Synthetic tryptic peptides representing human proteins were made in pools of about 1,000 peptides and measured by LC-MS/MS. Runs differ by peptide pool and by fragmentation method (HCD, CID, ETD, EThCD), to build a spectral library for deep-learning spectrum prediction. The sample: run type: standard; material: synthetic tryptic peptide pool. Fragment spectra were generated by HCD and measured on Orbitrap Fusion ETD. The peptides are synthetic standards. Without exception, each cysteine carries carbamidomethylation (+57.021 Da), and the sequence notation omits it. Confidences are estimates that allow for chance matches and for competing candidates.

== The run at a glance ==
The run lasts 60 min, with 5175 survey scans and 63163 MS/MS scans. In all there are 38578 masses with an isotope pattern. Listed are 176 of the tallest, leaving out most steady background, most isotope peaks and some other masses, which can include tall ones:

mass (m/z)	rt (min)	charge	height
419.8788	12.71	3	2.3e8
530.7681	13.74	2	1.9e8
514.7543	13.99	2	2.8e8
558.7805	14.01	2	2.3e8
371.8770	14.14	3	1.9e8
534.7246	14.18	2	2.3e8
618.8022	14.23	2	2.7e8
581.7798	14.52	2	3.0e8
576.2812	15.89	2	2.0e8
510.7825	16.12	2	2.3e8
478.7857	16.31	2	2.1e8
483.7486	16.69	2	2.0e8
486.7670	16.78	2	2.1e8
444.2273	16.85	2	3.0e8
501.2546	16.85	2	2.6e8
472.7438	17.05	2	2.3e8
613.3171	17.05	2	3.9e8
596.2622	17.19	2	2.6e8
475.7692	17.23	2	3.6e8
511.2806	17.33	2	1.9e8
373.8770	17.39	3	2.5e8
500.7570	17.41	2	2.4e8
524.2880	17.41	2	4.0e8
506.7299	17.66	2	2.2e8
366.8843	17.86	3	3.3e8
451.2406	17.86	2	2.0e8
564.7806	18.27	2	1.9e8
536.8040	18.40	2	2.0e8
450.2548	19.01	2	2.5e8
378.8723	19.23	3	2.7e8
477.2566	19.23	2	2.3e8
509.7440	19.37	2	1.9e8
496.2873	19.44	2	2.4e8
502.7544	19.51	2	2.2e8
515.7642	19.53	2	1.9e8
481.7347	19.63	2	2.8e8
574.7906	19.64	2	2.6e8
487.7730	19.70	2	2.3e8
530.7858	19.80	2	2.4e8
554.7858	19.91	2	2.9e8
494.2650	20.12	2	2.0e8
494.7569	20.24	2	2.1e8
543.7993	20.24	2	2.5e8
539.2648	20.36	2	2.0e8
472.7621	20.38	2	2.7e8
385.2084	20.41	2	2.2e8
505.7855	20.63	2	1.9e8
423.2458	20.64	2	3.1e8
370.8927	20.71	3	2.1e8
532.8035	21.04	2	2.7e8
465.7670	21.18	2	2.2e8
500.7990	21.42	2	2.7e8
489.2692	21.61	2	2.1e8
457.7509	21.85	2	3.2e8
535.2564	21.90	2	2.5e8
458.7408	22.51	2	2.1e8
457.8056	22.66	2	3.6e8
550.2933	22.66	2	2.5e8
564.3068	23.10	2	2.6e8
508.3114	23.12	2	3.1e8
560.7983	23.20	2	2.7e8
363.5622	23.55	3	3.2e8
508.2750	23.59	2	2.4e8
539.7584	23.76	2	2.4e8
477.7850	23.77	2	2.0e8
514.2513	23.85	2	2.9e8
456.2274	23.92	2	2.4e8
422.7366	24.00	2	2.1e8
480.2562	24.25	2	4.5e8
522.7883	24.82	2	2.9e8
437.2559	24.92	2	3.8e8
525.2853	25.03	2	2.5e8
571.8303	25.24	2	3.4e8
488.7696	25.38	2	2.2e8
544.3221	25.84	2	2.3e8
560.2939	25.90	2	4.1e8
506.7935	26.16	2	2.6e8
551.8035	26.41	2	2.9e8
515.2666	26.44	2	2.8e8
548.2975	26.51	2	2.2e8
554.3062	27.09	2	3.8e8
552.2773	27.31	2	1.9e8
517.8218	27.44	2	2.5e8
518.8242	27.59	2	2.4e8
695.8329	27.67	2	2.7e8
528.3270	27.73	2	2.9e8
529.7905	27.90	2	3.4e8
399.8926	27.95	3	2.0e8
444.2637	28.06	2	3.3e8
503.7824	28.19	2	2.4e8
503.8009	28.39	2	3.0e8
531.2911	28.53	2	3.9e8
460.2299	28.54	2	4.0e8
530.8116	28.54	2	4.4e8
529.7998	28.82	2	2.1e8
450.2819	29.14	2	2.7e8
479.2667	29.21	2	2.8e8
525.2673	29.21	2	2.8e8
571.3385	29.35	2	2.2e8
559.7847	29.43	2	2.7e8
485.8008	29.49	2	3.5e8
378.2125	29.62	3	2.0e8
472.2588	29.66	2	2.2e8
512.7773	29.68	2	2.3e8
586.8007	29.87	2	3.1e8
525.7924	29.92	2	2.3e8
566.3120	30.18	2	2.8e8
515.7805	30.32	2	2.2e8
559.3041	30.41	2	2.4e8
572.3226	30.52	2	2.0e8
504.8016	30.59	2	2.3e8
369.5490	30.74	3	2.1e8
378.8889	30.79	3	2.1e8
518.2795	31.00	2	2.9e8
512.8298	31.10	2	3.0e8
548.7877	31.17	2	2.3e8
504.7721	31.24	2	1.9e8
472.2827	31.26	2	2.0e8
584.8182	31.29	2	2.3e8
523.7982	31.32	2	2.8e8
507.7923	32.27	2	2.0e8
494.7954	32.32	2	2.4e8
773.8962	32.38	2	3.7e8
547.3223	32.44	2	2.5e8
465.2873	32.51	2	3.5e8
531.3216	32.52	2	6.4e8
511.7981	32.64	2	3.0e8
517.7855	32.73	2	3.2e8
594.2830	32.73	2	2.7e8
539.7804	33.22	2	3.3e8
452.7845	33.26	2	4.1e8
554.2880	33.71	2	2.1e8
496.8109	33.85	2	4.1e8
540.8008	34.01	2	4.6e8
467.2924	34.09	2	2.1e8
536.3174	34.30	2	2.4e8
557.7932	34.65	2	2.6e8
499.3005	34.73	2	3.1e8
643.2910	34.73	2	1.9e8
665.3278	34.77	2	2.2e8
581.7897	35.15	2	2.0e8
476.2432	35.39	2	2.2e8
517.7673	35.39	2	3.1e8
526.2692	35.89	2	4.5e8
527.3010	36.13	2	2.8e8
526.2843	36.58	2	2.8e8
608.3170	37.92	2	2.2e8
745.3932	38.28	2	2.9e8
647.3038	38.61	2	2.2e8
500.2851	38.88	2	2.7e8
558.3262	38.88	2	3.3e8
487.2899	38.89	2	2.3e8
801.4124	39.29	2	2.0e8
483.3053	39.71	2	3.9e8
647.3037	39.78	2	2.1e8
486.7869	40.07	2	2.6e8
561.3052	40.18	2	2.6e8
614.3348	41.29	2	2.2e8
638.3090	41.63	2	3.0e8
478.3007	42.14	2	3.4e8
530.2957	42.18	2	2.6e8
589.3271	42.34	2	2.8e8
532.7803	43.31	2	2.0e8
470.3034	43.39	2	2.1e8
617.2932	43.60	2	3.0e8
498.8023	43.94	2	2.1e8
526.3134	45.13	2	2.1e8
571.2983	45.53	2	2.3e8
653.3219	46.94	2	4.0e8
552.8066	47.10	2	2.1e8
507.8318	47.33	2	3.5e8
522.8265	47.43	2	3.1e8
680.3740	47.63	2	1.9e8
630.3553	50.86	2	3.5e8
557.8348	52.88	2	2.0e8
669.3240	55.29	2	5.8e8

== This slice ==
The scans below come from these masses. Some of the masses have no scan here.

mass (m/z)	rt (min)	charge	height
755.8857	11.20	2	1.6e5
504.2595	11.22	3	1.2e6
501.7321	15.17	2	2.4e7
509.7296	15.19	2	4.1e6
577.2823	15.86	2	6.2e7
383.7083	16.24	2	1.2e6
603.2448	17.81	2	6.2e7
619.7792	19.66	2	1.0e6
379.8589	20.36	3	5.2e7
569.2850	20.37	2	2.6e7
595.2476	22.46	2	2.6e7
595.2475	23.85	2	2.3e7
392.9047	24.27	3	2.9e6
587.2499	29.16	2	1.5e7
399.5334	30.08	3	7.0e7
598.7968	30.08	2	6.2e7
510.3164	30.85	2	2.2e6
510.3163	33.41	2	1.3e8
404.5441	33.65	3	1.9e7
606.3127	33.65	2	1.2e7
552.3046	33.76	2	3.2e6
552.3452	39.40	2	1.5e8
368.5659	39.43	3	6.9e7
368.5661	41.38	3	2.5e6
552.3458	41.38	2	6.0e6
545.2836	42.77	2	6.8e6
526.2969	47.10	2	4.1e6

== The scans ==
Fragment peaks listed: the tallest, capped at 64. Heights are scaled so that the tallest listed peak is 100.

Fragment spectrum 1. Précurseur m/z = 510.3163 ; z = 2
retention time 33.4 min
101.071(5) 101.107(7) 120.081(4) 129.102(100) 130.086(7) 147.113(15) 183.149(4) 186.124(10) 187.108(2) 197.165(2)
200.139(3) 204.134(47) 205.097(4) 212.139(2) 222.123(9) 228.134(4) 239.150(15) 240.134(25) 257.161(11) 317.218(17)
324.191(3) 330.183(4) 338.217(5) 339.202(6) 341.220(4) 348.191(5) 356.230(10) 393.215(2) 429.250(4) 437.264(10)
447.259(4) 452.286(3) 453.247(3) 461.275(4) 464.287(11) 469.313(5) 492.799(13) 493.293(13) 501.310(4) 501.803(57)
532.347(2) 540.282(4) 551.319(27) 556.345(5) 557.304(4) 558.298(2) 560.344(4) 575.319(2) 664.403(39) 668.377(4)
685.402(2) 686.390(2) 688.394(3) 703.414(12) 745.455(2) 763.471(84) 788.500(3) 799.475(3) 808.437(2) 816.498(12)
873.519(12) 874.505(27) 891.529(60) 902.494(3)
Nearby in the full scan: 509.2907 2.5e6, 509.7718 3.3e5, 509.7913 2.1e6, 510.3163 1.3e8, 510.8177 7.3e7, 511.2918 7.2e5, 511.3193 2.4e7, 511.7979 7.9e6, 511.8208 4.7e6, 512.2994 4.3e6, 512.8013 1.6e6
Putative peptide: KQVLSFLGK
Est. probability: 99%
Assigned peaks:
- 101.071: imm(Q)
- 101.107: a1
- 120.081: imm(F)
- 129.102: y1-H2O
- 130.086: y1-NH3
- 147.113: y1
- 186.124: y2-H2O
- 187.108: y2-NH3
- 200.139: internal-QV-CO
- 204.134: y2
- 228.134: internal-QV
- 239.150: b2-H2O
- 240.134: b2-NH3
- 257.161: b2
- 317.218: y3
- 324.191: y6-NH3++
- 330.183: internal-LSF-H2O
- 338.217: b3-H2O
- 339.202: b3-NH3
- 341.220: internal-QVL
- 348.191: internal-LSF
- 356.230: b3
- 437.264: b8++
- 447.259: y4-NH3
- 452.286: b4-NH3
- 461.275: internal-LSFL
- 464.287: y4
- 469.313: b4
- 501.310: parent-H2O++
- 501.803: parent-NH3++
- 551.319: y5
- 556.345: b5
- 664.403: y6
- 685.402: b6-H2O
- 686.390: b6-NH3
- 703.414: b6
- 745.455: y7-H2O
- 763.471: y7
- 788.500: a7
- 799.475: b7-NH3
- 816.498: b7
- 873.519: b8
- 874.505: y8-NH3
- 891.529: y8

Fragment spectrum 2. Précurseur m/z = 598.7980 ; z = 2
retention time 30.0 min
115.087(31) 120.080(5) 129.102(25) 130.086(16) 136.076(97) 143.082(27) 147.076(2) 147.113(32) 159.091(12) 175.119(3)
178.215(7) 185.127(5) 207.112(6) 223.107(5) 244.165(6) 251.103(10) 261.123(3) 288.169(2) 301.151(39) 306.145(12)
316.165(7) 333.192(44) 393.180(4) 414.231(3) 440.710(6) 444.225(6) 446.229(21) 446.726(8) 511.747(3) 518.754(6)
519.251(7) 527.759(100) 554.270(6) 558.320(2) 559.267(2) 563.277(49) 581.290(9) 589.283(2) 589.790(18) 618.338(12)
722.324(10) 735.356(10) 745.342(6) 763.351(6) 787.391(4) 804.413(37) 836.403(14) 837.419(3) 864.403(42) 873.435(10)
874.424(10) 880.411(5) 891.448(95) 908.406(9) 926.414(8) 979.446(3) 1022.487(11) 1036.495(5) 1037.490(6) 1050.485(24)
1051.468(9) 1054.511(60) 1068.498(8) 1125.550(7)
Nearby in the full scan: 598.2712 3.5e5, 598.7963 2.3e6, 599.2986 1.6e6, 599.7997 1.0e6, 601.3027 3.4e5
Putative peptide: AAYSWREWK
Est. probability: 99%
Assigned peaks:
- 115.087: a2
- 129.102: y1-H2O
- 130.086: y1-NH3
- 136.076: imm(Y)
- 143.082: b2
- 147.113: y1
- 159.091: imm(W)
- 223.107: internal-YS-CO
- 251.103: internal-YS
- 306.145: b3
- 316.165: y2-NH3
- 333.192: y2
- 393.180: b4
- 444.225: y3-H2O
- 446.229: y6++
- 446.726: y6++ M+1
- 518.754: y7-H2O++
- 519.251: y7-NH3++
- 527.759: y7++
- 554.270: y8-H2O++
- 559.267: internal-SWRE
- 563.277: y8++
- 589.790: parent-H2O++
- 618.338: y4
- 735.356: b6
- 787.391: y5-NH3
- 804.413: y5
- 836.403: a7
- 837.419: a7 M+1
- 864.403: b7
- 873.435: y6-H2O
- 874.424: y6-NH3
- 891.448: y6
- 1022.487: a8
- 1036.495: y7-H2O
- 1037.490: y7-NH3
- 1050.485: b8
- 1054.511: y7
- 1125.550: y8

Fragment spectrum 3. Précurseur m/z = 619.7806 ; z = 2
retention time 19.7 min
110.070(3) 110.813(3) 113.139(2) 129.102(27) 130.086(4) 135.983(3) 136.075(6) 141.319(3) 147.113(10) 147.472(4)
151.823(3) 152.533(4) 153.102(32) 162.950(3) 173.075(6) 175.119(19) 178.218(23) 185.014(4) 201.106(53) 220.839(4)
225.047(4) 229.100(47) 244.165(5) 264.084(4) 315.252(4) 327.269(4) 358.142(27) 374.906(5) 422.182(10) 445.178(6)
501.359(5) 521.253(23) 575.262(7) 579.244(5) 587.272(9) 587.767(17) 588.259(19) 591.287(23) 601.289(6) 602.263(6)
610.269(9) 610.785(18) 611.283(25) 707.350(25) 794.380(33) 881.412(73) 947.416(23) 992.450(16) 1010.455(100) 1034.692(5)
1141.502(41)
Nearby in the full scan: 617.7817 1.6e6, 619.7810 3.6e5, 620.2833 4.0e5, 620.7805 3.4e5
Putative peptide: PMESSSVVSCR
Est. probability: 99%
Assigned peaks:
- 175.119: y1
- 201.106: a2
- 229.100: b2
- 358.142: b3
- 422.182: y3
- 445.178: b4
- 521.253: y4
- 707.350: y6
- 794.380: y7
- 881.412: y8
- 992.450: y9-H2O
- 1010.455: y9
- 1141.502: y10

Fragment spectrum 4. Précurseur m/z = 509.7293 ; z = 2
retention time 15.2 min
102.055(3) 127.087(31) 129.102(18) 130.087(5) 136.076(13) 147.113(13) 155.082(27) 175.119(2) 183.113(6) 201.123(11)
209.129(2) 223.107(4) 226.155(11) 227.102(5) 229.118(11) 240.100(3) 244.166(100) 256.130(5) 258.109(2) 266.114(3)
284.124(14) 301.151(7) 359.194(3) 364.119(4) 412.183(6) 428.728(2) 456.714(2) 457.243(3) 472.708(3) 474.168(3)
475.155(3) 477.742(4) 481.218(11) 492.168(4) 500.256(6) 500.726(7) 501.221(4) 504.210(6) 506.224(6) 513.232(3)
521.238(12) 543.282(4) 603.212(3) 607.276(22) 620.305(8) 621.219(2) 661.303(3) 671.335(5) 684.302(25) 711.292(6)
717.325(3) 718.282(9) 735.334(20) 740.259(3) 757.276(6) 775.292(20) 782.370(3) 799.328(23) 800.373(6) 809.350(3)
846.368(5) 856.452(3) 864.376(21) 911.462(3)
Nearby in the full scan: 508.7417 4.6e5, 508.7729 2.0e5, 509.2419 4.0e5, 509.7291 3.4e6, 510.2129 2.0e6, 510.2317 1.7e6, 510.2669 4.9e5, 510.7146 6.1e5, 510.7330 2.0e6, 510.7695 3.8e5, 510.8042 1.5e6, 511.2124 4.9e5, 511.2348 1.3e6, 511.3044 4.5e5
Putative peptide: GPEQTM(ox)DPK
Est. probability: 99%
Assigned peaks:
- 102.055: imm(E)
- 127.087: a2
- 129.102: y1-H2O
- 130.087: y1-NH3
- 147.113: y1
- 155.082: b2
- 226.155: y2-H2O
- 227.102: internal-PE
- 240.100: internal-EQ-H2O
- 244.166: y2
- 256.130: a3
- 258.109: internal-EQ
- 266.114: b3-H2O
- 284.124: b3
- 359.194: y3
- 364.119: internal-TM(ox)D
- 412.183: b4
- 472.708: y8-NH3++
- 481.218: y8++
- 492.168: internal-QTM(ox)D
- 500.726: parent-H2O++
- 501.221: parent-NH3++
- 506.224: y4
- 513.232: b5
- 543.282: y5-CH4SO
- 607.276: y5
- 671.335: y6-CH4SO
- 711.292: b7-CH4SO
- 717.325: y6-H2O
- 735.334: y6
- 757.276: b7-H2O
- 775.292: b7
- 800.373: y7-CH4SO
- 846.368: y7-H2O
- 864.376: y7

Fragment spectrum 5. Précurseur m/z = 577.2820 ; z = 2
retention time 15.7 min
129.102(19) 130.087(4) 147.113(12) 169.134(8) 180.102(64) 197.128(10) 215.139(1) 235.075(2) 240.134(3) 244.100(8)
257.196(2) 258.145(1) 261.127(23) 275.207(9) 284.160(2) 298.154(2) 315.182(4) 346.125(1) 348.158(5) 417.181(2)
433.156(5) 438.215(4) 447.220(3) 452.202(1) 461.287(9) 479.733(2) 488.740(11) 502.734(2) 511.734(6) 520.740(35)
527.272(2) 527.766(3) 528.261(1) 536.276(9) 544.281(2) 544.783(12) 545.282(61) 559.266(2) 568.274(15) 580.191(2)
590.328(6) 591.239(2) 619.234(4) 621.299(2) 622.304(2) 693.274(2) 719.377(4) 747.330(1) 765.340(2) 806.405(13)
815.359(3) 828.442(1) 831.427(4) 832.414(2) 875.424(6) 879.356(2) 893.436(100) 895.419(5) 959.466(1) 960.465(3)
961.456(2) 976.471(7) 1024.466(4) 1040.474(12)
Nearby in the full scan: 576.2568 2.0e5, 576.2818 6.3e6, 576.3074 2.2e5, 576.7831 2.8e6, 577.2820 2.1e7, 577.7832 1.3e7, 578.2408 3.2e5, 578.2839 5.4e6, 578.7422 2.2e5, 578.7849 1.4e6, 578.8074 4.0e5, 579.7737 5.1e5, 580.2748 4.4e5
Putative peptide: LM(ox)SSEEWKK
Est. probability: 99%
Assigned peaks:
- 129.102: y1-H2O
- 130.087: y1-NH3
- 147.113: y1
- 197.128: b2-CH4SO
- 235.075: internal-M(ox)S
- 257.196: y2-H2O
- 261.127: b2
- 275.207: y2
- 284.160: b3-CH4SO
- 315.182: internal-WK
- 346.125: internal-SEE
- 348.158: b3
- 417.181: b4-H2O
- 433.156: internal-SSEE
- 438.215: y7-H2O++
- 447.220: y7++
- 461.287: y3
- 488.740: y8-CH4SO++
- 511.734: y8-H2O++
- 520.740: y8++
- 545.282: parent-CH4SO++
- 568.274: parent-H2O++
- 590.328: y4
- 693.274: b6
- 719.377: y5
- 806.405: y6
- 815.359: b7-CH4SO
- 875.424: y7-H2O
- 879.356: b7
- 893.436: y7
- 976.471: y8-CH4SO
- 1040.474: y8

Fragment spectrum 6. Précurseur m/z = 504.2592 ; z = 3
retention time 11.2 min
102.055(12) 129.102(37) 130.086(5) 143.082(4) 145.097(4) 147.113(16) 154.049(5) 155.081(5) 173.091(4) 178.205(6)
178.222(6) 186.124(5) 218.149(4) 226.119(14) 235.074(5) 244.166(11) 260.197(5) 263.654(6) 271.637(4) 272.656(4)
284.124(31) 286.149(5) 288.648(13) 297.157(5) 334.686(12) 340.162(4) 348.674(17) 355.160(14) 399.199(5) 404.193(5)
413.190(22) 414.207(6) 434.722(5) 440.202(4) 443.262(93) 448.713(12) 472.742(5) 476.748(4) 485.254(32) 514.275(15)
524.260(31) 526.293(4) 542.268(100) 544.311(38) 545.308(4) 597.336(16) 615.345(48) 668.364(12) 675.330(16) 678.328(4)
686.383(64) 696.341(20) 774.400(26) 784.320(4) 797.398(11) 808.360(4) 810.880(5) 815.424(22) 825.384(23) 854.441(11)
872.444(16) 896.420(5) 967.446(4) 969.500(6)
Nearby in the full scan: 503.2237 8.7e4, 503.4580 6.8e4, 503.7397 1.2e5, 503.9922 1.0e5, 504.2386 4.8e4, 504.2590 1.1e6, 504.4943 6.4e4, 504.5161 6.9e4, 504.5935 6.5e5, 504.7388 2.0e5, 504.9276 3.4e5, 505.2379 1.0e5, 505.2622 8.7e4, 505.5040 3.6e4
Putative peptide: ERQQPGEAATPQAK
Est. probability: 99%
Assigned peaks:
- 102.055: a1
- 129.102: y1-H2O
- 130.086: y1-NH3
- 143.082: internal-AA
- 145.097: internal-AT-CO
- 147.113: y1
- 155.081: internal-PG
- 173.091: internal-AT
- 218.149: y2
- 226.119: internal-QP
- 263.654: y5-H2O++
- 271.637: b4++
- 272.656: y5++
- 284.124: internal-PGE
- 286.149: b2
- 297.157: internal-PQA
- 334.686: y7-H2O++
- 340.162: b6-NH3++
- 348.674: b6++
- 355.160: internal-PGEA
- 404.193: b7-H2O++
- 413.190: b7++
- 414.207: b3
- 440.202: b8-NH3++
- 443.262: y4
- 448.713: b8++
- 485.254: y10++
- 514.275: a4
- 524.260: b4-H2O
- 526.293: y5-H2O
- 542.268: b4
- 544.311: y5
- 545.308: y5 M+1
- 597.336: y6-H2O
- 615.345: y6
- 668.364: y7-H2O
- 678.328: b6-H2O
- 686.383: y7
- 696.341: b6
- 797.398: a7
- 808.360: b7-NH3
- 815.424: y8
- 825.384: b7
- 854.441: y9-H2O
- 872.444: y9
- 896.420: b8
- 969.500: y10

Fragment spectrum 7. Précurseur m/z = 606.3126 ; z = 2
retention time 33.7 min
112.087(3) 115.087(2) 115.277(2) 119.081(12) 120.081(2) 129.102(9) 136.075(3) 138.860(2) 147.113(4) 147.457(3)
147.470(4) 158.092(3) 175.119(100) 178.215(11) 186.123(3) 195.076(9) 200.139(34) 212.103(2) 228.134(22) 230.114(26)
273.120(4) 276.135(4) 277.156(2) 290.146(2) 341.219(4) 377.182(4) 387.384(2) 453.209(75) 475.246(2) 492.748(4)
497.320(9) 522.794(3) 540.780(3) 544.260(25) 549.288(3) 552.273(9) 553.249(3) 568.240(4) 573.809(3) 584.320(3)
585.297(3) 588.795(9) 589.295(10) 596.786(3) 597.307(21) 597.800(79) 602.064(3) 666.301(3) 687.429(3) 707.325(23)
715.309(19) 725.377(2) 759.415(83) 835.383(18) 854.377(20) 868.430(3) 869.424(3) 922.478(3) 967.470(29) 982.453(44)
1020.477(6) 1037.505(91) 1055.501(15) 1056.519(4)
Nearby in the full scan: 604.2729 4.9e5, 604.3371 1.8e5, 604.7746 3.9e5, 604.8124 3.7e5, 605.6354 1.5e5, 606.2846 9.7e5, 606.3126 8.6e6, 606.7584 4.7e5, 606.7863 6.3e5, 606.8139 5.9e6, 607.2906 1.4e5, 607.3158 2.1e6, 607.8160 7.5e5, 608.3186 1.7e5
Putative peptide: NLLRFDYDR
Est. probability: 99%
Assigned peaks:
- 112.087: imm(R-NH3)
- 120.081: imm(F)
- 136.075: imm(Y)
- 158.092: y1-NH3
- 175.119: y1
- 200.139: a2
- 228.134: b2
- 273.120: y2-NH3
- 290.146: y2
- 341.219: b3
- 453.209: y3
- 492.748: y7++
- 497.320: b4
- 540.780: y8-NH3++
- 549.288: y8++
- 568.240: y4
- 597.307: parent-H2O++
- 597.800: parent-NH3++
- 715.309: y5
- 759.415: b6
- 854.377: y6-NH3
- 922.478: b7
- 967.470: y7-NH3
- 1020.477: b8-NH3
- 1037.505: b8

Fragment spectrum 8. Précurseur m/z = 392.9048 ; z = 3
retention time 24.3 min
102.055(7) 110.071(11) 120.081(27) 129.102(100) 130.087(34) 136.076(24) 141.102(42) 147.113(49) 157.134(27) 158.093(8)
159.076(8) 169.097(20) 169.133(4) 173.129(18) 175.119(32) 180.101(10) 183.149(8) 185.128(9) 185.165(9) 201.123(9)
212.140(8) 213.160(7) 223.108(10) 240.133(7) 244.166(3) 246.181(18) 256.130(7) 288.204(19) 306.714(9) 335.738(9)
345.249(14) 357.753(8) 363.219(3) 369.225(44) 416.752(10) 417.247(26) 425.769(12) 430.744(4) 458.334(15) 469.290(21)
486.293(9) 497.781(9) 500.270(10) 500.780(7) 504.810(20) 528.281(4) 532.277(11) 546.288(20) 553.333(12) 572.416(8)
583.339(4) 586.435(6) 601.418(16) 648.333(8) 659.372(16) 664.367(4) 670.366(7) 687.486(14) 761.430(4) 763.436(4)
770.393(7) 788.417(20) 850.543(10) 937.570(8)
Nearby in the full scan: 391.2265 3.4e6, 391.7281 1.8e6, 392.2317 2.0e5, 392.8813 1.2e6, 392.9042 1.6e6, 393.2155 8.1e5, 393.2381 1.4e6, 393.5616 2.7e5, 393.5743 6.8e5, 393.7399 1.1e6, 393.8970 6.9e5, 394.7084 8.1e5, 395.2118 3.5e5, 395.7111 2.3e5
Putative peptide: APASYTKIVVK
Est. probability: 99%
Assigned peaks:
- 129.102: y1-H2O
- 130.087: y1-NH3
- 136.076: imm(Y)
- 141.102: a2
- 147.113: y1
- 159.076: internal-AS
- 169.097: b2
- 173.129: y3++
- 185.165: internal-IV-CO
- 212.140: a3
- 213.160: internal-IV
- 240.133: b3
- 246.181: y2
- 256.130: internal-PAS
- 345.249: y3
- 369.225: y10+++
- 425.769: y7++
- 458.334: y4
- 469.290: y8++
- 504.810: y9++
- 553.333: y10++
- 586.435: y5
- 648.333: internal-PASYTK
- 687.486: y6
- 850.543: y7
- 937.570: y8

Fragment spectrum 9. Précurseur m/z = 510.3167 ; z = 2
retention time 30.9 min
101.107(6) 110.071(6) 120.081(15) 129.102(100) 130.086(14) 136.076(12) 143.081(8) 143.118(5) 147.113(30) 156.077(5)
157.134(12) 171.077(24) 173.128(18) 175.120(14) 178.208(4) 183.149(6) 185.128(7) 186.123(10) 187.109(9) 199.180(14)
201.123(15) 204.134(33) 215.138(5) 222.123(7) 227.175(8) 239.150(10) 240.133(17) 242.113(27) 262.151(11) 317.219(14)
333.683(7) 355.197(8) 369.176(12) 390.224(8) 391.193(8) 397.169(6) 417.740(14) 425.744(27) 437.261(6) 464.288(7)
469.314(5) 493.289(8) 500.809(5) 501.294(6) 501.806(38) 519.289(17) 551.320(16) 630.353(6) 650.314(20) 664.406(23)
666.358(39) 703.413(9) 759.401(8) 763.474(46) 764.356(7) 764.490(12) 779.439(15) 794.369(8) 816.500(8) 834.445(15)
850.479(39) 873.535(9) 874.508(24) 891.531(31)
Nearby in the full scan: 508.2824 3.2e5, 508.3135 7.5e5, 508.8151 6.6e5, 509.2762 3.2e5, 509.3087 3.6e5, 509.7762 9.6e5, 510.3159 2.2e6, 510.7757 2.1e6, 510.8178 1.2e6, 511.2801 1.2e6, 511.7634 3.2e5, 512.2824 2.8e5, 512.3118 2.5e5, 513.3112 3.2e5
The same precursor as scan 1, but 3 min earlier. The peaks in common include scan 1's y1, y2, y3, y4, y5, y6, y7 and y8.
Putative peptide: KQVLSFLGK
Est. probability: 99%
Assigned peaks:
- 101.107: a1
- 120.081: imm(F)
- 129.102: y1-H2O
- 130.086: y1-NH3
- 147.113: y1
- 186.123: y2-H2O
- 187.109: y2-NH3
- 204.134: y2
- 239.150: b2-H2O
- 240.133: b2-NH3
- 317.219: y3
- 437.261: b8++
- 464.288: y4
- 469.314: b4
- 501.806: parent-NH3++
- 551.320: y5
- 664.406: y6
- 703.413: b6
- 763.474: y7
- 764.490: y7 M+1
- 816.500: b7
- 874.508: y8-NH3
- 891.531: y8

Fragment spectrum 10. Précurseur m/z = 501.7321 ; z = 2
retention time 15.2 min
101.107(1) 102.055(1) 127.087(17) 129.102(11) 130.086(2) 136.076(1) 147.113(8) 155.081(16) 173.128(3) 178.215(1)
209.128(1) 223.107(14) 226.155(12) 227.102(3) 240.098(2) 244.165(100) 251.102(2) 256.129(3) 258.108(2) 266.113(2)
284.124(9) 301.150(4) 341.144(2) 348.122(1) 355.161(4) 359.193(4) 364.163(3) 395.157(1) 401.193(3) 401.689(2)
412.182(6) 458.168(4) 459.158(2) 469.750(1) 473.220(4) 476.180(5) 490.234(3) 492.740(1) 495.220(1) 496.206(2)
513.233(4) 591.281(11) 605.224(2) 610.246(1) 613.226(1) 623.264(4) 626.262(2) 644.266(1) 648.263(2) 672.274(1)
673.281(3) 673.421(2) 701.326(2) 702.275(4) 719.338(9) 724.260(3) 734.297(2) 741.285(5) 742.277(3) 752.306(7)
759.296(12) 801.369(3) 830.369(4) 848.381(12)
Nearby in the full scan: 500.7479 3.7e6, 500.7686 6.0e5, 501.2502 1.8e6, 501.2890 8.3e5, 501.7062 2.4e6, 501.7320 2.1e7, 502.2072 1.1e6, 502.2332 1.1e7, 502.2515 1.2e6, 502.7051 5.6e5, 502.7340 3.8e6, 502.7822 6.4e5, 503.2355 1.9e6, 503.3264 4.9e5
Against scan 4, the neutral mass is about 15.99 Da lighter. The peaks in common include that scan's b2, b3, b4, b5, y1, y2 and y3. Shifted by that mass: that scan's b7 to 759.296, y4 to 490.234, y5 to 591.281, y6 to 719.338, y7 to 848.381.
Putative peptide: GPEQTMDPK
Est. probability: 99%
Assigned peaks:
- 101.107: imm(K)
- 102.055: imm(E)
- 127.087: a2
- 129.102: y1-H2O
- 130.086: y1-NH3
- 147.113: y1
- 155.081: b2
- 226.155: y2-H2O
- 227.102: internal-PE
- 240.098: internal-EQ-H2O
- 244.165: y2
- 256.129: a3
- 258.108: internal-EQ
- 266.113: b3-H2O
- 284.124: b3
- 348.122: internal-TMD
- 355.161: internal-PEQ
- 359.193: y3
- 395.157: b4-NH3
- 412.182: b4
- 473.220: y8++
- 476.180: internal-QTMD
- 490.234: y4
- 495.220: b5-H2O
- 496.206: b5-NH3
- 513.233: b5
- 591.281: y5
- 626.262: b6-H2O
- 644.266: b6
- 701.326: y6-H2O
- 702.275: internal-PEQTMD
- 719.338: y6
- 741.285: b7-H2O
- 742.277: b7-NH3
- 759.296: b7
- 830.369: y7-H2O
- 848.381: y7

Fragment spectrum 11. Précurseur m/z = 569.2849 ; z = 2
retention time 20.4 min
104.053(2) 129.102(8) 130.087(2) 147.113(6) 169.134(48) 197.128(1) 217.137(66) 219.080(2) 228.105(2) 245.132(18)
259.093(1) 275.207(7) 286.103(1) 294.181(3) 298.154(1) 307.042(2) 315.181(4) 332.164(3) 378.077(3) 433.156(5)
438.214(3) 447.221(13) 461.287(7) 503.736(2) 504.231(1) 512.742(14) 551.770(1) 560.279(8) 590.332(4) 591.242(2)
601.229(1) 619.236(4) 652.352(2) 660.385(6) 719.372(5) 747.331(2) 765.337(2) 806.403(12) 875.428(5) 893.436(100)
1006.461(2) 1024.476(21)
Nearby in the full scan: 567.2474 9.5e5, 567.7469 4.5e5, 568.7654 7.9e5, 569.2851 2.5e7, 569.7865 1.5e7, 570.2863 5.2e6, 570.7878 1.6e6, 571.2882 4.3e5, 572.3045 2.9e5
Compared with scan 5, this peptide measures about 15.99 Da lighter. Shared peaks include scan 5's y1, y2, y3, y4, y5, y6, y7 and y7++. Shifted by that mass, divided by the ion's charge: that scan's b2 to 245.132, b3 to 332.164, y8 to 1024.476, y8++ to 512.742.
Putative peptide: LMSSEEWKK
Est. probability: 99%
Assigned peaks:
- 104.053: imm(M)
- 129.102: y1-H2O
- 130.087: y1-NH3
- 147.113: y1
- 217.137: a2
- 219.080: internal-MS
- 245.132: b2
- 259.093: internal-EE
- 275.207: y2
- 315.181: internal-WK
- 332.164: b3
- 433.156: internal-SSEE
- 438.214: y7-H2O++
- 447.221: y7++
- 461.287: y3
- 503.736: y8-H2O++
- 504.231: y8-NH3++
- 512.742: y8++
- 560.279: parent-H2O++
- 590.332: y4
- 719.372: y5
- 806.403: y6
- 875.428: y7-H2O
- 893.436: y7
- 1006.461: y8-H2O
- 1024.476: y8

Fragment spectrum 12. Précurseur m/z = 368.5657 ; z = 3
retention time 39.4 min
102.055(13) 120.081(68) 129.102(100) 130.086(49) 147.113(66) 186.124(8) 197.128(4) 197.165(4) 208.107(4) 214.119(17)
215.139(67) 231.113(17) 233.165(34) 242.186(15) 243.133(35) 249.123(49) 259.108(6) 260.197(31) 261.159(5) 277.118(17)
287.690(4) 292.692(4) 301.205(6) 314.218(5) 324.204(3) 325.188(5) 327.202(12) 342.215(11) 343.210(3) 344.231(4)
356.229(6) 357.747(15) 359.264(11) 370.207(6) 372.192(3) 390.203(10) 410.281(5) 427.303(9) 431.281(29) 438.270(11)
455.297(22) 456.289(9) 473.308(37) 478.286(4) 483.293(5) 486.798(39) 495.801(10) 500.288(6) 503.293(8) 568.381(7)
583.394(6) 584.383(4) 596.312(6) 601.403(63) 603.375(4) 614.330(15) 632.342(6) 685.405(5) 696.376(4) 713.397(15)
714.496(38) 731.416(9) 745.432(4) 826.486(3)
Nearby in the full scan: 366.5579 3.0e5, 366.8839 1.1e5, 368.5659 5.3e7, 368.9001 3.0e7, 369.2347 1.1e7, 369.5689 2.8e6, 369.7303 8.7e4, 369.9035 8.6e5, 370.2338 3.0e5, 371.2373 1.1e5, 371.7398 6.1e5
Putative peptide: LEFLKNVLK
Est. probability: 99%
Assigned peaks:
- 102.055: imm(E)
- 120.081: imm(F)
- 129.102: y1-H2O
- 130.086: y1-NH3
- 147.113: y1
- 186.124: internal-NV-CO
- 214.119: internal-NV
- 215.139: a2
- 233.165: internal-FL-CO
- 242.186: y2-H2O
- 243.133: b2
- 249.123: internal-EF-CO
- 259.108: internal-EF-H2O
- 260.197: y2
- 261.159: internal-FL
- 277.118: internal-EF
- 292.692: y5-NH3++
- 301.205: y5++
- 327.202: internal-NVL
- 342.215: internal-KNV
- 356.229: internal-LKN
- 357.747: y6++
- 359.264: y3
- 372.192: b3-H2O
- 390.203: b3
- 431.281: y7++
- 455.297: y4-H2O
- 473.308: y4
- 486.798: y8-H2O++
- 495.801: y8++
- 503.293: internal-FLKN
- 584.383: y5-NH3
- 601.403: y5
- 745.432: b6
- 826.486: b7-H2O

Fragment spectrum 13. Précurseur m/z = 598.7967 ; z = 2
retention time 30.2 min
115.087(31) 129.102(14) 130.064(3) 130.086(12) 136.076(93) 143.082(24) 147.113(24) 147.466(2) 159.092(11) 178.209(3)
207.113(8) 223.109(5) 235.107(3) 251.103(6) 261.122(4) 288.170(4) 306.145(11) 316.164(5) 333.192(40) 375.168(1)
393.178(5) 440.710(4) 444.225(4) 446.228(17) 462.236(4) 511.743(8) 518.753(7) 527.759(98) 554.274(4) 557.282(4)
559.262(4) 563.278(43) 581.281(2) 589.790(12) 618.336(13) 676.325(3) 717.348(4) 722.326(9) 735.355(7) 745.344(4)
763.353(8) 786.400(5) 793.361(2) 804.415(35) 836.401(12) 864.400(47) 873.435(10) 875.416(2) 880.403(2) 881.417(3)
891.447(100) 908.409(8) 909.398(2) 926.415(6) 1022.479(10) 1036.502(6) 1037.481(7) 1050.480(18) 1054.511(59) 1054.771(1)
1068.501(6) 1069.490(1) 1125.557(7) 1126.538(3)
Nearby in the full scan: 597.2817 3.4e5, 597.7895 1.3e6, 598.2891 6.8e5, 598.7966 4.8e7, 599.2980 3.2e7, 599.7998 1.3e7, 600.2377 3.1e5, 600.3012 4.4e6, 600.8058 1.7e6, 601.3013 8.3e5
Same precursor as scan 2 and at about the same time. The peaks in common include that scan's y4, y5, y6, y6++, y7, y7++, y8 and y8++.
Putative peptide: AAYSWREWK
Est. probability: 99%
Assigned peaks:
- 115.087: a2
- 129.102: y1-H2O
- 130.086: y1-NH3
- 136.076: imm(Y)
- 143.082: b2
- 147.113: y1
- 159.092: imm(W)
- 207.113: internal-AY-CO
- 223.109: internal-YS-CO
- 235.107: internal-AY
- 251.103: internal-YS
- 306.145: b3
- 316.164: y2-NH3
- 333.192: y2
- 375.168: b4-H2O
- 393.178: b4
- 444.225: y3-H2O
- 446.228: y6++
- 462.236: y3
- 518.753: y7-H2O++
- 527.759: y7++
- 554.274: y8-H2O++
- 559.262: internal-SWRE
- 563.278: y8++
- 589.790: parent-H2O++
- 618.336: y4
- 717.348: b6-H2O
- 735.355: b6
- 786.400: y5-H2O
- 804.415: y5
- 836.401: a7
- 864.400: b7
- 873.435: y6-H2O
- 891.447: y6
- 1022.479: a8
- 1036.502: y7-H2O
- 1037.481: y7-NH3
- 1050.480: b8
- 1054.511: y7
- 1125.557: y8

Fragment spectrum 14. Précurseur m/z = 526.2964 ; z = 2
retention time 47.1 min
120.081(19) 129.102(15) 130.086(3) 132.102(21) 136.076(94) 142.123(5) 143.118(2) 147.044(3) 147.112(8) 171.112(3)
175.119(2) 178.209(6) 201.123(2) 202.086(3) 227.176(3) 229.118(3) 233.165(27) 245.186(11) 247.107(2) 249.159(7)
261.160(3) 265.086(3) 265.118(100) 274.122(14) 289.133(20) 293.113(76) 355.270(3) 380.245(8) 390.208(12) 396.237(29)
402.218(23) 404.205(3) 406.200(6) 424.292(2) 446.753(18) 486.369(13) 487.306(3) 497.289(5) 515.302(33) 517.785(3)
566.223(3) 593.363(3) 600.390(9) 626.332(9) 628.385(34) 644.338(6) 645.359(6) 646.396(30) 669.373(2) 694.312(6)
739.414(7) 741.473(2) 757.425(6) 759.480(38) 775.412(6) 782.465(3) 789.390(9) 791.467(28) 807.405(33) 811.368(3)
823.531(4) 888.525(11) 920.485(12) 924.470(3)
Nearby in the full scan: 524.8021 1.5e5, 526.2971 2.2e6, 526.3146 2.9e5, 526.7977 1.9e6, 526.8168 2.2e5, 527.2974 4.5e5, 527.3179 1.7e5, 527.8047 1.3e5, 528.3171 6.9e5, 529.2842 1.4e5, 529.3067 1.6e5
Putative peptide: YEICKLLL
Est. probability: 99%
Assigned peaks:
- 132.102: y1
- 136.076: imm(Y)
- 227.176: y2-H2O
- 245.186: y2
- 265.118: a2
- 274.122: internal-IC
- 289.133: internal-CK
- 293.113: b2
- 355.270: internal-KLL
- 380.245: y6++
- 402.218: internal-ICK
- 404.205: b6++
- 406.200: b3
- 486.369: y4
- 515.302: internal-ICKL
- 517.785: parent-NH3++
- 566.223: b4
- 646.396: y5
- 694.312: b5
- 759.480: y6
- 789.390: b6-H2O
- 807.405: b6
- 888.525: y7
- 920.485: b7

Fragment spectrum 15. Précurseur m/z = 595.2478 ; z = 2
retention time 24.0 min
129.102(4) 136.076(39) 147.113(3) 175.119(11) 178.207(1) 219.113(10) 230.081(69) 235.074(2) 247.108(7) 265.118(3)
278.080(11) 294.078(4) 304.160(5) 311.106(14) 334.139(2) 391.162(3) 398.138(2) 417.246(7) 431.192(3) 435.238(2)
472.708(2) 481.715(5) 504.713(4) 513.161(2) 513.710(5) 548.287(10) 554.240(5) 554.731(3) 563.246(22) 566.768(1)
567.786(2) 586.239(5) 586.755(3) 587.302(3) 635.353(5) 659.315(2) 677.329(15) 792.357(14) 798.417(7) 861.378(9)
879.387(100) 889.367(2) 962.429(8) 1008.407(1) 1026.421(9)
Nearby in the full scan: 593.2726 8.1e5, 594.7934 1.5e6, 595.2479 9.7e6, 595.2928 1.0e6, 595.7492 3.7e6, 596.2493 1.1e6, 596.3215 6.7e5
Putative peptide: YM(ox)SDEMLER
Est. probability: 99%
Assigned peaks:
- 136.076: imm(Y)
- 175.119: y1
- 235.074: internal-M(ox)S
- 247.108: b2-CH4SO
- 304.160: y2
- 311.106: b2
- 334.139: b3-CH4SO
- 398.138: b3
- 417.246: y3
- 431.192: y7-H2O++
- 481.715: y8-CH4SO++
- 504.713: y8-H2O++
- 513.161: b4
- 513.710: y8++
- 548.287: y4
- 563.246: parent-CH4SO++
- 586.239: parent-H2O++
- 659.315: y5-H2O
- 677.329: y5
- 792.357: y6
- 861.378: y7-H2O
- 879.387: y7
- 962.429: y8-CH4SO
- 1008.407: y8-H2O
- 1026.421: y8

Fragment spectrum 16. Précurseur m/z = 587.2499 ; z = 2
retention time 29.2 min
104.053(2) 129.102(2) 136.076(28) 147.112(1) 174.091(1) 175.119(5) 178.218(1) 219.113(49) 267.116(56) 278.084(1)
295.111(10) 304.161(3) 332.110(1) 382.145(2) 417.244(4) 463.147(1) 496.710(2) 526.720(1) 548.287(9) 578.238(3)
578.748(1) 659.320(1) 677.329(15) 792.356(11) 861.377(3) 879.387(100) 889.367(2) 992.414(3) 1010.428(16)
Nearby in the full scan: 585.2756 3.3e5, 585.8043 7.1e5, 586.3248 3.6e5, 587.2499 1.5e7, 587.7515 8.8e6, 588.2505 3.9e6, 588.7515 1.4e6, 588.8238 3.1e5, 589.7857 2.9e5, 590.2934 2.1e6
Compared with scan 15, this peptide measures about 16.00 Da lighter. The peaks in common include that scan's y1, y2, y3, y4, y5, y6 and y7. Moved by the same mass: scan 15's b2 to 295.111, b3 to 382.145, y8 to 1010.428.
Putative peptide: YMSDEMLER
Est. probability: 99%
Assigned peaks:
- 104.053: imm(M)
- 136.076: imm(Y)
- 175.119: y1
- 267.116: a2
- 295.111: b2
- 304.161: y2
- 332.110: internal-SDE
- 382.145: b3
- 417.244: y3
- 463.147: internal-MSDE
- 496.710: y8-H2O++
- 548.287: y4
- 578.238: parent-H2O++
- 578.748: parent-H2O++ M+1
- 659.320: y5-H2O
- 677.329: y5
- 792.356: y6
- 861.377: y7-H2O
- 879.387: y7
- 992.414: y8-H2O
- 1010.428: y8

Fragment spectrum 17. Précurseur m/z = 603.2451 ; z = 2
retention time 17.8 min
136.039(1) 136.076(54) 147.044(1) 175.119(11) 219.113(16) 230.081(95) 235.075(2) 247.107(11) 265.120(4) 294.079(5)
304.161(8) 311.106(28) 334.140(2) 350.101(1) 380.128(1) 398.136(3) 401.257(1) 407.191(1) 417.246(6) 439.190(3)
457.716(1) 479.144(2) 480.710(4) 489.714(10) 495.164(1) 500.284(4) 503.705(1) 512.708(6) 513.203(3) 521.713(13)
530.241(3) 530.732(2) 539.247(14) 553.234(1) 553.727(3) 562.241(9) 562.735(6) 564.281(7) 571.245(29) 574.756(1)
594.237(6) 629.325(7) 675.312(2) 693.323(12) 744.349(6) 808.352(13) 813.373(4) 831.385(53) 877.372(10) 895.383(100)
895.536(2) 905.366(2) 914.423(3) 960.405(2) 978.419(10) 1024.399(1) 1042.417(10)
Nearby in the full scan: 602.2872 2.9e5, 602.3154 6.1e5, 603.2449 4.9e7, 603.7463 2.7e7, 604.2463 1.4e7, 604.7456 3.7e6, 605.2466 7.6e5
Against scan 15, this peptide measures about 15.99 Da heavier. Shared peaks include scan 15's b2, b3, y1, y2 and y3. Shifted by that mass: scan 15's y4 to 564.281, y5 to 693.323, y6 to 808.352, y7 to 895.383, y8 to 1042.417.
Putative peptide: YM(ox)SDEM(ox)LER
Est. probability: 99%
Assigned peaks:
- 136.076: imm(Y)
- 175.119: y1
- 235.075: internal-M(ox)S
- 247.107: b2-CH4SO
- 304.161: y2
- 311.106: b2
- 334.140: b3-CH4SO
- 350.101: internal-M(ox)SD
- 380.128: b3-H2O
- 398.136: b3
- 417.246: y3
- 439.190: y7-H2O++
- 479.144: internal-M(ox)SDE
- 489.714: y8-CH4SO++
- 500.284: y4-CH4SO
- 512.708: y8-H2O++
- 513.203: y8-NH3++
- 521.713: y8++
- 564.281: y4
- 571.245: parent-CH4SO++
- 594.237: parent-H2O++
- 629.325: y5-CH4SO
- 675.312: y5-H2O
- 693.323: y5
- 744.349: y6-CH4SO
- 808.352: y6
- 831.385: y7-CH4SO
- 877.372: y7-H2O
- 895.383: y7
- 978.419: y8-CH4SO
- 1024.399: y8-H2O
- 1042.417: y8

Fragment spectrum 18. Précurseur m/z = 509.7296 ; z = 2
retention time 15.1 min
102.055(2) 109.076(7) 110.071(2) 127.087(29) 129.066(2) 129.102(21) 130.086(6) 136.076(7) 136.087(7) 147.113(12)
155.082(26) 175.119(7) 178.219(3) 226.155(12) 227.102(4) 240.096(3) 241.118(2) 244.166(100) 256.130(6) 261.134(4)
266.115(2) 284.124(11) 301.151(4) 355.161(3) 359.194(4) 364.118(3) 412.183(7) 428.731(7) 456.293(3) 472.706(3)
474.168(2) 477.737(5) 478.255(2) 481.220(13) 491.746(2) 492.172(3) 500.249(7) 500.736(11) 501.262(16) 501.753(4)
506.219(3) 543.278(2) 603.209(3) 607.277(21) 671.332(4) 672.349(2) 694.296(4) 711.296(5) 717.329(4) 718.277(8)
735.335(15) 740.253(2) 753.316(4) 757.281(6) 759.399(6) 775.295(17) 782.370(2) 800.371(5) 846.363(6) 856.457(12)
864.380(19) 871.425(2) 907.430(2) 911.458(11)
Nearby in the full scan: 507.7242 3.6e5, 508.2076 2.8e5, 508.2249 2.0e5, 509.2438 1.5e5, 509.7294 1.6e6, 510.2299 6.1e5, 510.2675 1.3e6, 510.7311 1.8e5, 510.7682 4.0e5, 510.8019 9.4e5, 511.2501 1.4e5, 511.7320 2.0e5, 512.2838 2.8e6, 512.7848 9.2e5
Same precursor as scan 4 and at about the same time. Shared peaks include that scan's b7, y1, y2, y3, y5, y6, y7 and y8++.
Putative peptide: GPEQTM(ox)DPK
Est. probability: 99%
Assigned peaks:
- 102.055: imm(E)
- 127.087: a2
- 129.102: y1-H2O
- 130.086: y1-NH3
- 147.113: y1
- 155.082: b2
- 226.155: y2-H2O
- 227.102: internal-PE
- 244.166: y2
- 256.130: a3
- 266.115: b3-H2O
- 284.124: b3
- 355.161: internal-PEQ
- 359.194: y3
- 364.118: internal-TM(ox)D
- 412.183: b4
- 472.706: y8-NH3++
- 477.737: parent-CH4SO++
- 481.220: y8++
- 492.172: internal-QTM(ox)D
- 543.278: y5-CH4SO
- 607.277: y5
- 671.332: y6-CH4SO
- 711.296: b7-CH4SO
- 717.329: y6-H2O
- 718.277: internal-PEQTM(ox)D
- 735.335: y6
- 757.281: b7-H2O
- 775.295: b7
- 800.371: y7-CH4SO
- 846.363: y7-H2O
- 864.380: y7

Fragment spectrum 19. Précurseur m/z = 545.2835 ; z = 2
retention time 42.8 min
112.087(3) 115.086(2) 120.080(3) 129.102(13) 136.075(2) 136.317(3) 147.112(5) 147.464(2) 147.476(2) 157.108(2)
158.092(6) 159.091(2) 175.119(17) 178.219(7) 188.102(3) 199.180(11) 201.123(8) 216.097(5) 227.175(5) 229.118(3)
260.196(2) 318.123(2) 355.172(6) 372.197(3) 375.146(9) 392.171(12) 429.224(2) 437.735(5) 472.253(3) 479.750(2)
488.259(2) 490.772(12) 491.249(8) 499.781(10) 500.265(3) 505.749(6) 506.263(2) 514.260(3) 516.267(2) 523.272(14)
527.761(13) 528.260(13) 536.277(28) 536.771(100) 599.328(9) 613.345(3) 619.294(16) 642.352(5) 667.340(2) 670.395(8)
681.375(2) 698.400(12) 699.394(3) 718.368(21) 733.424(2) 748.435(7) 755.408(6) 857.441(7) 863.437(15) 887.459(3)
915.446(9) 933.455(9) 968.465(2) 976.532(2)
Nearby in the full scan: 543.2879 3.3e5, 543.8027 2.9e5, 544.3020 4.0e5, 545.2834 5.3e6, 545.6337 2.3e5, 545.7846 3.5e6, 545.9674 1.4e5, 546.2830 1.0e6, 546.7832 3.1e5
Putative peptide: NTRVQVGCR
Est. probability: 99%
Assigned peaks:
- 112.087: imm(R-NH3)
- 157.108: y1-H2O
- 158.092: y1-NH3
- 175.119: y1
- 188.102: a2
- 216.097: b2
- 318.123: y2-NH3
- 355.172: b3-NH3
- 372.197: b3
- 375.146: y3-NH3
- 392.171: y3
- 429.224: y7-NH3++
- 437.735: y7++
- 479.750: y8-NH3++
- 488.259: y8++
- 491.249: y4
- 536.277: parent-H2O++
- 536.771: parent-NH3++
- 599.328: b5
- 619.294: y5
- 670.395: a6
- 681.375: b6-NH3
- 698.400: b6
- 699.394: b6 M+1
- 718.368: y6
- 755.408: b7
- 857.441: y7-NH3
- 887.459: a8
- 915.446: b8

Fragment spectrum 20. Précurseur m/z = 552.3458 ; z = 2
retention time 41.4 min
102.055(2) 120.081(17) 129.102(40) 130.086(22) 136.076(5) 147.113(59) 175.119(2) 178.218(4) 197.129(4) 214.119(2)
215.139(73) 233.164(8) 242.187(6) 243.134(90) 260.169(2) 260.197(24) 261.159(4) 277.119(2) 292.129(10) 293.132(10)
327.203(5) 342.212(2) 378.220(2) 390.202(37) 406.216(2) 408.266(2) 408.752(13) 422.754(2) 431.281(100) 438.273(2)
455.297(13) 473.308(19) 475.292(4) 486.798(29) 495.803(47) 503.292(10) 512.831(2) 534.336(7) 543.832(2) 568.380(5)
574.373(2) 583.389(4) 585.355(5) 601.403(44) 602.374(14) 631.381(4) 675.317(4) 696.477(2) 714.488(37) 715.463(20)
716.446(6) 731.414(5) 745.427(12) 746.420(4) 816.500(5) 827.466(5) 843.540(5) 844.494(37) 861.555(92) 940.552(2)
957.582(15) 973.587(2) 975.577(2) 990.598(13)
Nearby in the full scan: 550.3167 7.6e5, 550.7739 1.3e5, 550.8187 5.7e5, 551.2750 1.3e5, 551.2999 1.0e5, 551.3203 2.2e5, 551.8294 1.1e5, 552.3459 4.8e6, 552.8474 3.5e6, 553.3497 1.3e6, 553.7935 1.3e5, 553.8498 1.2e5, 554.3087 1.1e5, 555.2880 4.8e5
Same neutral mass as scan 12, at another charge, but 2 min later. Shared peaks include scan 12's b3, b6, y1, y2, y4, y5, y7++ and y8++.
Putative peptide: LEFLKNVLK
Est. probability: 99%
Assigned peaks:
- 102.055: imm(E)
- 120.081: imm(F)
- 129.102: y1-H2O
- 130.086: y1-NH3
- 147.113: y1
- 214.119: internal-NV
- 215.139: a2
- 233.164: internal-FL-CO
- 242.187: y2-H2O
- 243.134: b2
- 260.197: y2
- 261.159: internal-FL
- 277.119: internal-EF
- 327.203: internal-NVL
- 342.212: internal-KNV
- 390.202: b3
- 422.754: b7++
- 431.281: y7++
- 455.297: y4-H2O
- 473.308: y4
- 475.292: a4
- 486.798: y8-H2O++
- 495.803: y8++
- 503.292: b4
- 543.832: parent-NH3++
- 601.403: y5
- 631.381: b5
- 714.488: y6
- 745.427: b6
- 746.420: b6 M+1
- 816.500: a7
- 827.466: b7-NH3
- 844.494: b7
- 861.555: y7
- 940.552: b8-NH3
- 957.582: b8
- 990.598: y8

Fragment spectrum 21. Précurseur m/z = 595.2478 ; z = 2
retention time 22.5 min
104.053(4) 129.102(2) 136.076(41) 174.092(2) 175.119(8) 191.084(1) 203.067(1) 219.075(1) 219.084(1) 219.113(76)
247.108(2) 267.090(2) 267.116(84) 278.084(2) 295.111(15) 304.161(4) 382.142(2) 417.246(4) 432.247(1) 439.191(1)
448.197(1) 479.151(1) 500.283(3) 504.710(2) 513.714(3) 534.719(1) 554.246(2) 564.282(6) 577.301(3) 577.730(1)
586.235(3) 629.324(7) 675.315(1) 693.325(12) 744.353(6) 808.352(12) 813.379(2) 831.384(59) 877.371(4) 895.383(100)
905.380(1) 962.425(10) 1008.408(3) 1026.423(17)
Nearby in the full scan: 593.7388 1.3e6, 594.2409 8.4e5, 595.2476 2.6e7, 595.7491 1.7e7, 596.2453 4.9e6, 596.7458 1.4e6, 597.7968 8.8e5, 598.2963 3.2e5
The same precursor as scan 15. A modification may sit on another residue here, which would move the fragments between the two sites. The peaks in common include that scan's y1, y2, y3, y8 and y8++.
Putative peptide: YMSDEM(ox)LER
Est. probability: 99%
Assigned peaks:
- 104.053: imm(M)
- 136.076: imm(Y)
- 175.119: y1
- 191.084: internal-MS-CO
- 203.067: internal-SD
- 219.084: internal-MS
- 267.116: a2
- 295.111: b2
- 304.161: y2
- 382.142: b3
- 417.246: y3
- 439.191: y7-H2O++
- 448.197: y7++
- 479.151: internal-SDEM(ox)
- 500.283: y4-CH4SO
- 504.710: y8-H2O++
- 513.714: y8++
- 564.282: y4
- 629.324: y5-CH4SO
- 675.315: y5-H2O
- 693.325: y5
- 744.353: y6-CH4SO
- 808.352: y6
- 831.384: y7-CH4SO
- 877.371: y7-H2O
- 895.383: y7
- 962.425: y8-CH4SO
- 1008.408: y8-H2O
- 1026.423: y8

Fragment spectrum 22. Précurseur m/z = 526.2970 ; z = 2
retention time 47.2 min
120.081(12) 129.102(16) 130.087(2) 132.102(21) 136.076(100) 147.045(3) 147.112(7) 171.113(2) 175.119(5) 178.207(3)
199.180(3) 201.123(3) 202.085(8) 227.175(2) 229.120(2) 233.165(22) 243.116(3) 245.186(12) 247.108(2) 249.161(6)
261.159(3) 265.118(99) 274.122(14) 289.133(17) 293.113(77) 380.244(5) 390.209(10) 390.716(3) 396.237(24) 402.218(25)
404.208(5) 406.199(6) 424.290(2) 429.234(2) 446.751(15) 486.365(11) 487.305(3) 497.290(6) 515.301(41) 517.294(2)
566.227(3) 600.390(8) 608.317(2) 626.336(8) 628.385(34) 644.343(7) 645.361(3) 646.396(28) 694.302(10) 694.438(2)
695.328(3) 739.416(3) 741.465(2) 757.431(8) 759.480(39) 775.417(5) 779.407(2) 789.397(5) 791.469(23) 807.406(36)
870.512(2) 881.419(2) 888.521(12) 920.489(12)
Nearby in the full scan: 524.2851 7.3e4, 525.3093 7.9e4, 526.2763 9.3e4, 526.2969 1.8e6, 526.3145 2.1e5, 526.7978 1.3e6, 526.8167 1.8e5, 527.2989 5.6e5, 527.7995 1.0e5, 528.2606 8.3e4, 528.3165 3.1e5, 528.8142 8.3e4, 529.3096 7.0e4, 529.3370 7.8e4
Same precursor as scan 14 and at about the same time. Shared peaks include scan 14's b7, y1, y2, y4, y5, y6, y6++ and y7.
Putative peptide: YEICKLLL
Est. probability: 99%
Assigned peaks:
- 132.102: y1
- 136.076: imm(Y)
- 227.175: y2-H2O
- 245.186: y2
- 265.118: a2
- 274.122: internal-IC
- 289.133: internal-CK
- 293.113: b2
- 380.244: y6++
- 402.218: internal-ICK
- 404.208: b6++
- 406.199: b3
- 486.365: y4
- 515.301: internal-ICKL
- 517.294: parent-H2O++
- 566.227: b4
- 646.396: y5
- 759.480: y6
- 779.407: a6
- 789.397: b6-H2O
- 807.406: b6
- 870.512: y7-H2O
- 888.521: y7
- 920.489: b7

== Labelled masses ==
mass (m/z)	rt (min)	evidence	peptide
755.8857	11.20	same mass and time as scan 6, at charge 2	ERQQPGEAATPQAK
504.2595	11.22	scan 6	ERQQPGEAATPQAK
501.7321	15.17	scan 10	GPEQTMDPK
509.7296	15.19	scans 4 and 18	GPEQTM(ox)DPK
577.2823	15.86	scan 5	LM(ox)SSEEWKK
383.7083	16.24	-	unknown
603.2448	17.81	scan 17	YM(ox)SDEM(ox)LER
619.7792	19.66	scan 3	PMESSSVVSCR
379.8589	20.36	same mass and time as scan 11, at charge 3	LMSSEEWKK
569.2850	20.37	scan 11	LMSSEEWKK
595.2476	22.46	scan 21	YMSDEM(ox)LER
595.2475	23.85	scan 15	YM(ox)SDEMLER
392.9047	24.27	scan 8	APASYTKIVVK
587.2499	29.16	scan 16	YMSDEMLER
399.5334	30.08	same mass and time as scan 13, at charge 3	AAYSWREWK
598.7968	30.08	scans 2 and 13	AAYSWREWK
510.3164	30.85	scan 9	KQVLSFLGK
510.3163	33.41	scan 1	KQVLSFLGK
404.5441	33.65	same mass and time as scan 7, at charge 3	NLLRFDYDR
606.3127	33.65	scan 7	NLLRFDYDR
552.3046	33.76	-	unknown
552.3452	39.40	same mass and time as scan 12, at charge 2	LEFLKNVLK
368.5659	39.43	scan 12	LEFLKNVLK
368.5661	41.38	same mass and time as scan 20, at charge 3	LEFLKNVLK
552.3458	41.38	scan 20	LEFLKNVLK
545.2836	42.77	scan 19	NTRVQVGCR
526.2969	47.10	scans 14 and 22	YEICKLLL